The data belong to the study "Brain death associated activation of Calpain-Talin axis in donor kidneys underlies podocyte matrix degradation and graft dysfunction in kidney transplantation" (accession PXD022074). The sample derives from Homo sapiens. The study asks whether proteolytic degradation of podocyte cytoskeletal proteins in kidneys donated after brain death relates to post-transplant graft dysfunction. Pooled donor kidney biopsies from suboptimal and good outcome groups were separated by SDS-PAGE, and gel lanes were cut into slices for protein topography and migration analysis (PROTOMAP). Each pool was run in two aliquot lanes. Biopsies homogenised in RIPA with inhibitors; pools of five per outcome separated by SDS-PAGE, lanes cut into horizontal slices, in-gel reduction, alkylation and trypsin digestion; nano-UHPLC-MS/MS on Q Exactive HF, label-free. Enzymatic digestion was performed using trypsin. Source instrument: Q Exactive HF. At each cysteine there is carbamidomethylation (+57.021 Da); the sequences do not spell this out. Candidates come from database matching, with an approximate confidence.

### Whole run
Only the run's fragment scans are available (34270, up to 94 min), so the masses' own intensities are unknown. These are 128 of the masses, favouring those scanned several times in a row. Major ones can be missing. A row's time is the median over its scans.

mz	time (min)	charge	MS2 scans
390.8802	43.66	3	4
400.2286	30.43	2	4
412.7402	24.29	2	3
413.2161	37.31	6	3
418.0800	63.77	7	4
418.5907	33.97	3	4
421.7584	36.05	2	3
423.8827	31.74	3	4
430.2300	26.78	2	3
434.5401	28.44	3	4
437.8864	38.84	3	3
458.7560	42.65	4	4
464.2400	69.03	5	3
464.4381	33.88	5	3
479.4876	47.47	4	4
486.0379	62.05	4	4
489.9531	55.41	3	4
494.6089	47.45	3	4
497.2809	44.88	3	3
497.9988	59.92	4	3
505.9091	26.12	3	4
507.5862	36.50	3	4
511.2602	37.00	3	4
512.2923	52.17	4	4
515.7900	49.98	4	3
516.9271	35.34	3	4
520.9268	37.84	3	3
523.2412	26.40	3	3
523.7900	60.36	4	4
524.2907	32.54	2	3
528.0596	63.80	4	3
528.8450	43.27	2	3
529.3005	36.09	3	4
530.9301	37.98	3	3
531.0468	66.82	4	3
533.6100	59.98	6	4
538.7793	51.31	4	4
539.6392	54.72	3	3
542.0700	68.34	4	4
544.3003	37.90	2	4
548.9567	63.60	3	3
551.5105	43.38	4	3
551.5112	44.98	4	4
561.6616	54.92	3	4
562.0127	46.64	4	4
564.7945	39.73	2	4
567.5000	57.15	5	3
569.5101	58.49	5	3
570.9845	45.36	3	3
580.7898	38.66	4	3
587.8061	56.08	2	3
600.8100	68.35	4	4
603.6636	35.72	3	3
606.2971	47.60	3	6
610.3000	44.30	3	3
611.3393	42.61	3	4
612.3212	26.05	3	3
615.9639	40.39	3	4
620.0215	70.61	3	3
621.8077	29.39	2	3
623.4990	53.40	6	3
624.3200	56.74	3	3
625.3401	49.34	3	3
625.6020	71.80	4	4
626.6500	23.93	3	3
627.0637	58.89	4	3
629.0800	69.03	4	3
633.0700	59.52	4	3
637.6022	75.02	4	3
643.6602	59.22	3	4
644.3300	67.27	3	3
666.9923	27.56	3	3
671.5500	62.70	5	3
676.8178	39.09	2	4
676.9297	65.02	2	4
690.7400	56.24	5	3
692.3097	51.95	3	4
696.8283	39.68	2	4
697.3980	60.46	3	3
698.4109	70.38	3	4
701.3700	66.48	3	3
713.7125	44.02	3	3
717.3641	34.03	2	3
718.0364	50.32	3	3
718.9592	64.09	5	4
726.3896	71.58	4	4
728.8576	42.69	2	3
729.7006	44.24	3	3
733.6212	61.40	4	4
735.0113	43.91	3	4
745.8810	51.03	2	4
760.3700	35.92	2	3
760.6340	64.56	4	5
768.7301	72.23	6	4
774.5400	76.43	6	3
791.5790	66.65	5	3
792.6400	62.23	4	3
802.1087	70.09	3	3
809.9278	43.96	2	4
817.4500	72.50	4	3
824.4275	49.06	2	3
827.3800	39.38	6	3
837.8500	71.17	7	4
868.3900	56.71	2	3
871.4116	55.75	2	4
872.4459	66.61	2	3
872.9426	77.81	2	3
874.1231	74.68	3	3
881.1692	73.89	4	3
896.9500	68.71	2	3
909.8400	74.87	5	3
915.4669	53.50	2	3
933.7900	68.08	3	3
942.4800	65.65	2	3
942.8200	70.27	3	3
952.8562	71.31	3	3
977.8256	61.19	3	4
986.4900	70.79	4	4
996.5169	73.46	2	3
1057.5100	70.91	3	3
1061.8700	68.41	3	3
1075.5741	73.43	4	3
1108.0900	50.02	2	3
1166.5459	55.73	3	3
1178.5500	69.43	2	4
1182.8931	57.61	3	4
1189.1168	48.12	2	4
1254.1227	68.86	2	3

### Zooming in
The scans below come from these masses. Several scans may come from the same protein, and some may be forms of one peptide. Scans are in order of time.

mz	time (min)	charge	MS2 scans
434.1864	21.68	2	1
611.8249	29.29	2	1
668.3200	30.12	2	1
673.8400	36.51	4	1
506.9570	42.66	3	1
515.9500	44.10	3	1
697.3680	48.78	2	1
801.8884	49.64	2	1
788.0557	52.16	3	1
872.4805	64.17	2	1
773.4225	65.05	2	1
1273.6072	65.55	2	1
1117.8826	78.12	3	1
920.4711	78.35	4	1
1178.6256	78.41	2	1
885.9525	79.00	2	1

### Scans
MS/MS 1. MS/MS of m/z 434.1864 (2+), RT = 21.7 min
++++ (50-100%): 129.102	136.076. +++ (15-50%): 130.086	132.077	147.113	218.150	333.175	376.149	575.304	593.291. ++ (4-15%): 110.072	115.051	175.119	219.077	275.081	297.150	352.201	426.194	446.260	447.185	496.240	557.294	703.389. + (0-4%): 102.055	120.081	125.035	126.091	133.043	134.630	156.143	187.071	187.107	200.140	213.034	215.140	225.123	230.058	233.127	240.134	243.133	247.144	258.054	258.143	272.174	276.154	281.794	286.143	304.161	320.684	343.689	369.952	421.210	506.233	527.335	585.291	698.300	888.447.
Peak labels: y1-H2O = 129.102, y1-NH3 = 130.086, C(cam) immonium = 133.043, Y immonium = 136.076, y1 = 147.113, y2-H2O = 200.140, y2 = 218.150, b2-NH3 = 258.054, b2 = 275.081, y5²⁺ = 297.150, y3 = 333.175, internal PYD = 376.149, internal PYDA = 447.185, y4 = 496.240, y5 = 593.291
Sequence: NCPYDAK
Confidence in the match: 0.99

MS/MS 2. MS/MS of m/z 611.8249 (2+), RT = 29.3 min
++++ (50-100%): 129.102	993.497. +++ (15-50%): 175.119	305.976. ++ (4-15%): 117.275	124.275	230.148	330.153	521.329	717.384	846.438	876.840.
Peak labels: y1 = 175.119, b2 = 230.148, y6 = 717.384, y7 = 846.438, y8 = 993.497
Sequence: TKFETEQALR
Confidence in the match: 0.90

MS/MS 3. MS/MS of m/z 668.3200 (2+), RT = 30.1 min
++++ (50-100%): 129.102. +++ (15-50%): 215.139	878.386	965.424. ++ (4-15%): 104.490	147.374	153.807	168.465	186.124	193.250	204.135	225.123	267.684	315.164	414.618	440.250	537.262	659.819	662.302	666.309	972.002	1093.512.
Peak labels: y1-H2O = 129.102, y2-H2O = 186.124, y2 = 204.135, a2 = 215.139, b2-H2O = 225.123, y3-H2O = 315.164, b4-H2O = 440.250, y5 = 537.262, precursor-NH3²⁺ = 659.819, y6 = 666.309, y8 = 878.386, y9 = 965.424, y10 = 1093.512
Sequence: ELKSPDEGFEGK
Confidence in the match: 0.90

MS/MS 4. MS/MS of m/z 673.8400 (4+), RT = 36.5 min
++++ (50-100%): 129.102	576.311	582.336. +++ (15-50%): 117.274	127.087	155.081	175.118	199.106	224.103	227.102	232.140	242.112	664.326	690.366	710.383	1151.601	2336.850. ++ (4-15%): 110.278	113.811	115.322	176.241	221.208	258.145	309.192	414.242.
Peak labels: a2 = 127.087, b2 = 155.081, y1 = 175.118, internal PE-CO = 199.106, b3-H2O = 224.103, internal PE = 227.102, b3 = 242.112, internal KE = 258.145, y4 = 414.242, y11²⁺ = 576.311, y6 = 582.336, y7 = 710.383, y11 = 1151.601
Sequence: GPSLGEDTKEADLPEPSEKQPAAAPR picked at isotope +2
Confidence in the match: 0.90

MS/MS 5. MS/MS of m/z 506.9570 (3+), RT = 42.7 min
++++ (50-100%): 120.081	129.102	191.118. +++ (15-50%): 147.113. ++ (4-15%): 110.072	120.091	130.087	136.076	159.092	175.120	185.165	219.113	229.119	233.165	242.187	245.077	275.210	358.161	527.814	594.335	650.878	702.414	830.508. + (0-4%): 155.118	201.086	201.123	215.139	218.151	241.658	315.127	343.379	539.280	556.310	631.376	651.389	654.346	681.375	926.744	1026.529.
Peak labels: F immonium = 120.081, y1-H2O = 129.102, y1-NH3 = 130.087, y1 = 147.113, a2 = 191.118, internal AE = 201.086, internal LD-CO = 201.123, b2 = 219.113, internal LD = 229.119, internal LK = 242.187, internal DE = 245.077, y2 = 275.210, internal LDE = 358.161, y9-H2O²⁺ = 527.814, y10²⁺ = 594.335, y5 = 631.376, y11²⁺ = 650.878, y6 = 702.414, y7 = 830.508
Sequence: AFLDELKAENIKK
Confidence in the match: 0.99

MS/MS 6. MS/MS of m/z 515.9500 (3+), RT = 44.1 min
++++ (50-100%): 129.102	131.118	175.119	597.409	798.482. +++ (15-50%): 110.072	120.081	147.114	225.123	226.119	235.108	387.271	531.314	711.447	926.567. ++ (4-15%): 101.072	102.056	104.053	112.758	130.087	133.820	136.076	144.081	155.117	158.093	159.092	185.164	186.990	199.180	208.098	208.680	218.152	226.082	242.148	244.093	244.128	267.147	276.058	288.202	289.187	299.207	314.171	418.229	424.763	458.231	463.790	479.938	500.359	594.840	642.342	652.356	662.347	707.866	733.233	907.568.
Peak labels: Q immonium = 101.072, F immonium = 120.081, y1-NH3 = 158.093, y1 = 175.119, b2-NH3 = 225.123, b2 = 242.148, internal QD = 244.093, internal DK = 244.128, y2 = 288.202, y5²⁺ = 299.207, y3 = 387.271, y8²⁺ = 463.790, y4 = 500.359, y10²⁺ = 594.840, y5 = 597.409, y11²⁺ = 652.356, y12-NH3²⁺ = 707.866, y6 = 711.447, y7 = 798.482, y8 = 926.567
Sequence: LQDFDKSNPIVLR picked at isotope +1
Confidence in the match: 0.99

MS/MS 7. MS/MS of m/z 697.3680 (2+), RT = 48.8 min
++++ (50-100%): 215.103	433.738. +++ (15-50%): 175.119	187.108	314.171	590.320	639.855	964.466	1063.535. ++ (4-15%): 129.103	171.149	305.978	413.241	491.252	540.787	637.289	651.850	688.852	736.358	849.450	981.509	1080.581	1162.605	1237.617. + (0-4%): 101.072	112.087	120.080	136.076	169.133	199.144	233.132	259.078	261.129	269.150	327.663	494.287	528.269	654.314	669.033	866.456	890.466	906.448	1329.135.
Peak labels: R-NH3 immonium = 112.087, Y immonium = 136.076, internal VV-CO = 171.149, y1 = 175.119, a2 = 187.108, internal VV = 199.144, b2 = 215.103, b3 = 314.171, b4 = 413.241, y6²⁺ = 433.738, y7²⁺ = 491.252, y3 = 494.287, b5 = 528.269, y8²⁺ = 540.787, y9²⁺ = 590.320, y4-NH3 = 637.289, y10²⁺ = 639.855, y4 = 654.314, precursor-NH3²⁺ = 688.852, y5-NH3 = 736.358, y6-NH3 = 849.450, y7-NH3 = 964.466, y7 = 981.509, y8-NH3 = 1063.535, y9-NH3 = 1162.605
Sequence: DVVVDLVCYRR
Confidence in the match: 0.99

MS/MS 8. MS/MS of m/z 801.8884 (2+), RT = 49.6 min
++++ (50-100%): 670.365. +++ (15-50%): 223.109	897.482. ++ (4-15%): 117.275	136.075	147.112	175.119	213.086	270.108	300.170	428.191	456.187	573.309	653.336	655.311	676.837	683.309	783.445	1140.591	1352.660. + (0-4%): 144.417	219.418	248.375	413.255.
Peak labels: Y immonium = 136.075, y1 = 175.119, internal PD = 213.086, a2 = 223.109, internal PDG = 270.108, internal PDGW = 456.187, y6 = 573.309, y7-NH3 = 653.336, y7 = 670.365, y13²⁺ = 676.837, internal PDGWNL = 683.309, y8 = 783.445, y9 = 897.482, y11 = 1140.591, y13 = 1352.660
Sequence: SYPDGWNLPGGGVQR
Confidence in the match: 0.99

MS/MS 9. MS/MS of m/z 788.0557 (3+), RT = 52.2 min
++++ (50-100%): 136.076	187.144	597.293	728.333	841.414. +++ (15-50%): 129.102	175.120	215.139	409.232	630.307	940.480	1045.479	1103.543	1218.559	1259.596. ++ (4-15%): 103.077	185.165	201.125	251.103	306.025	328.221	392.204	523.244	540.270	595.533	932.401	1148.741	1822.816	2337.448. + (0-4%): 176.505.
Peak labels: Y immonium = 136.076, y1 = 175.120, a2 = 187.144, b2 = 215.139, b3 = 328.221, y3-NH3 = 392.204, y3 = 409.232, y4-NH3 = 523.244, y4 = 540.270, y5 = 597.293, b12²⁺ = 630.307, y6 = 728.333, y7 = 841.414, y8 = 940.480, y9 = 1103.543, y10 = 1218.559, b12 = 1259.596
Sequence: TIIDKSSENGVDYVIMGMPHR
Confidence in the match: 0.99

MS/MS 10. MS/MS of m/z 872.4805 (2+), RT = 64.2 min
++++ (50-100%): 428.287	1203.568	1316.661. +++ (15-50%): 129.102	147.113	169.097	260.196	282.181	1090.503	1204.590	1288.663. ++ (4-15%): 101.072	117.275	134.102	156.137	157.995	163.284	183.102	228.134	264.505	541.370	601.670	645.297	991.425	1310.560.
Peak labels: y1-H2O = 129.102, y1 = 147.113, internal PA = 169.097, y2 = 260.196, internal IPA = 282.181, y4 = 428.287, y5 = 541.370, b8 = 991.425, b9 = 1090.503, b10 = 1203.568, a11 = 1288.663, b11 = 1316.661
Sequence: [+42.0106]-RFGLEGCEVLIPALK
Confidence in the match: 0.30

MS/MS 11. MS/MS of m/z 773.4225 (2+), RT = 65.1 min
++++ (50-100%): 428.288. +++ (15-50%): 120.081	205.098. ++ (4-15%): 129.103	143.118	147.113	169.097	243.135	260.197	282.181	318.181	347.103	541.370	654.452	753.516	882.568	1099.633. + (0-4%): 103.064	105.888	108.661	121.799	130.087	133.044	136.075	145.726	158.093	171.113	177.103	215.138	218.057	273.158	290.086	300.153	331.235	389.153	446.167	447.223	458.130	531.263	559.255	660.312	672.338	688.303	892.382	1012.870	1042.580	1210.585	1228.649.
Peak labels: F immonium = 120.081, y1-H2O = 129.103, y1-NH3 = 130.087, C(cam) immonium = 133.044, internal GL-CO = 143.118, y1 = 147.113, internal PA = 169.097, internal GL = 171.113, a2 = 177.103, b2 = 205.098, internal LE-CO = 215.138, internal GC = 218.057, internal LE = 243.135, y2 = 260.197, internal IPA = 282.181, internal GLE = 300.153, b3 = 318.181, y3 = 331.235, internal EGC = 347.103, y4 = 428.288, internal GCEV = 446.167, b4 = 447.223, y5 = 541.370, y6 = 654.452, y7 = 753.516, y8 = 882.568, b8 = 892.382, y9 = 1042.580, y10 = 1099.633, y11 = 1228.649
Sequence: FGLEGCEVLIPALK
Confidence in the match: 0.99

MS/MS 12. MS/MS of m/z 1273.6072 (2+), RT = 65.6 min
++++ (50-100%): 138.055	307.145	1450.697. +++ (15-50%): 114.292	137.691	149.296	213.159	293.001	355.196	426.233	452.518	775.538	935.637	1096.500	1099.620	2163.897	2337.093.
Peak labels: a2 = 213.159, y2 = 307.145, b3 = 355.196, b4 = 426.233, y9 = 1096.500, b13 = 1450.697
Sequence: [+42.0106]-VVNAPIFHVNSDDPEAVMYVCK
Confidence in the match: 0.40

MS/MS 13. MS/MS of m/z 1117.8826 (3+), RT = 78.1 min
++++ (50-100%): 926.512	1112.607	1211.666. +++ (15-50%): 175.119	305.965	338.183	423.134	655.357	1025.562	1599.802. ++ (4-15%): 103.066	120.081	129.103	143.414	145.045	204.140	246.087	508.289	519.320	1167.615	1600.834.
Peak labels: F immonium = 120.081, y1 = 175.119, y2 = 338.183, internal CFD = 423.134, y4 = 508.289, y5 = 655.357, y8 = 926.512, y10 = 1112.607, y11 = 1211.666, y14 = 1599.802
Sequence: GKYVVCFDPLDGSSNIDCLVSVGTIFGIYR
Confidence in the match: 0.90

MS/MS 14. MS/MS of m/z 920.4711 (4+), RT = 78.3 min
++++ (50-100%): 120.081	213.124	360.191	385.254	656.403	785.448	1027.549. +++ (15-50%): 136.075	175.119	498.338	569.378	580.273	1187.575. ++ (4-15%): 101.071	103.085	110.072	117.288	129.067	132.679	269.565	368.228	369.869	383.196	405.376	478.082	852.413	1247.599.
Peak labels: Q immonium = 101.071, H immonium = 110.072, F immonium = 120.081, Y immonium = 136.075, y1 = 175.119, b2 = 213.124, b3 = 360.191, y3-NH3 = 368.228, y3 = 385.254, y4 = 498.338, y5 = 569.378, b5 = 580.273, y6 = 656.403, y7 = 785.448, y10 = 1027.549, b21-H2O²⁺ = 1187.575
Sequence: [+42.0106]-LGFYGLDESDLDKVFHLPTTTFIGGQESALPLR
Confidence in the match: 0.40

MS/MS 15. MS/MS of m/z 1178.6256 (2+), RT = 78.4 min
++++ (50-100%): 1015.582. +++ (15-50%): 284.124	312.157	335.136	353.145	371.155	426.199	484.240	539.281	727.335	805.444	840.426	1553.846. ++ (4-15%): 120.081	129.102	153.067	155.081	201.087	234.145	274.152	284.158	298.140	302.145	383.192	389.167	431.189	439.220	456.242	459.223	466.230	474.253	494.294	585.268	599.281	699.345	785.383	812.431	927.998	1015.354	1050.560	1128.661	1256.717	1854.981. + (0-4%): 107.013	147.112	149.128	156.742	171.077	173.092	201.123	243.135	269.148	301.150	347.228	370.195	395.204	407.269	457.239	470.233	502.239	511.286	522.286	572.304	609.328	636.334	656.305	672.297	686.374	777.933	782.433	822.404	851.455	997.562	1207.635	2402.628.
Peak labels: F immonium = 120.081, y1-H2O = 129.102, y1 = 147.112, internal PG = 155.081, a2 = 173.092, b2 = 201.087, internal SI = 201.123, y2 = 234.145, b3-H2O = 284.124, internal PAE = 298.140, y3 = 347.228, b4-H2O = 371.155, b4 = 389.167, internal PAEGA = 426.199, internal PVDF = 459.223, b5-H2O = 484.240, y4 = 494.294, internal PLPVD = 522.286, internal PAEGAI = 539.281, internal PVDFL = 572.304, internal PGFPAE = 599.281, y5 = 609.328, b8-H2O = 785.383, y7 = 805.444, y18²⁺ = 927.998, y9-H2O = 997.562, y9 = 1015.582, y10 = 1128.661, y12 = 1256.717, y15 = 1553.846, y18 = 1854.981
Sequence: EATSIPGFPAEGAIPLPVDFLSK
Confidence in the match: 0.99

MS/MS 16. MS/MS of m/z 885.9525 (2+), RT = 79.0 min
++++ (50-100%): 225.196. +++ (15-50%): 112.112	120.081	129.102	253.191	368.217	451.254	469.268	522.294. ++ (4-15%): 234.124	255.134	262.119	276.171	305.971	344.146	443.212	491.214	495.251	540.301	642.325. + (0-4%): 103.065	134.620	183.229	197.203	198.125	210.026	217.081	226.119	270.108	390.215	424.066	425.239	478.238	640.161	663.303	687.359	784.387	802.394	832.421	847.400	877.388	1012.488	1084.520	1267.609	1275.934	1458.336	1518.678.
Peak labels: a1 = 112.112, F immonium = 120.081, internal DT = 217.081, a2 = 225.196, internal NF-CO = 234.124, b2 = 253.191, internal NF = 262.119, internal FK = 276.171, internal DLD = 344.146, b3 = 368.217, internal FKN = 390.215, internal DLDV = 443.212, b4-H2O = 451.254, b4 = 469.268, y4-NH3 = 478.238, internal FDLD = 491.214, y4 = 495.251, b5-H2O = 522.294, b5 = 540.301, y5 = 642.325, b6 = 687.359, b7-H2O = 784.387, b7 = 802.394, b9-H2O = 1012.488, y9 = 1084.520
Sequence: [+26.0157]-LLDTAFDLDVFKNFS
Confidence in the match: 0.90

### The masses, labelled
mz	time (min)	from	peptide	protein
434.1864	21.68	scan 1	NCPYDAK	ZC3HAV1
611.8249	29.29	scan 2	TKFETEQALR	KRT19 (or a close relative)
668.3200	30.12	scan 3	ELKSPDEGFEGK	FOLH1 (or a close relative)
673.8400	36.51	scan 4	GPSLGEDTKEADLPEPSEKQPAAAPR picked at isotope +2	MAPT
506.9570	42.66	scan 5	AFLDELKAENIKK	FOLH1
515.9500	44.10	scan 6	LQDFDKSNPIVLR picked at isotope +1	FOLH1
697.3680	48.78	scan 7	DVVVDLVCYRR	OGDH (or a close relative)
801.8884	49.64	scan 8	SYPDGWNLPGGGVQR	FOLH1
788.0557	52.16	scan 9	TIIDKSSENGVDYVIMGMPHR	OGDH
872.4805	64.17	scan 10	[+42.0106]-RFGLEGCEVLIPALK (only a guess)	OGDH, if the peptide is right
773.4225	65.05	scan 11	FGLEGCEVLIPALK	OGDH
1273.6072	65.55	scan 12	[+42.0106]-VVNAPIFHVNSDDPEAVMYVCK (only a guess)	OGDH, if the peptide is right
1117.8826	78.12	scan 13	GKYVVCFDPLDGSSNIDCLVSVGTIFGIYR	FBP1
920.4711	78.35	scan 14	[+42.0106]-LGFYGLDESDLDKVFHLPTTTFIGGQESALPLR (only a guess)	OGDH, if the peptide is right
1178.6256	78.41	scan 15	EATSIPGFPAEGAIPLPVDFLSK	MAPT
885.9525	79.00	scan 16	[+26.0157]-LLDTAFDLDVFKNFS	OGDH

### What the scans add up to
- Scans 3, 5, 6 and 8: 4 peptides of Glutamate carboxypeptidase 2 (FOLH1, Q04609). These scans cover residues 60-72, 241-255, 480-491 and 650-662 of its 750 residues. 1 of the peptides could also come from a close relative.
- Scans 4 and 15: 2 peptides of Microtubule-associated protein tau (MAPT, P10636). These scans cover residues 252-274 and 339-364 of its 758 residues.
- Scans 7, 9, 11 and 16: 4 peptides of 2-oxoglutarate dehydrogenase complex component E1 (OGDH, Q02218). These scans cover residues 278-312, 500-510 and 1009-1023 of its 1023 residues. 1 of the peptides could also come from a close relative. Scans 10, 12 and 14 may belong here too.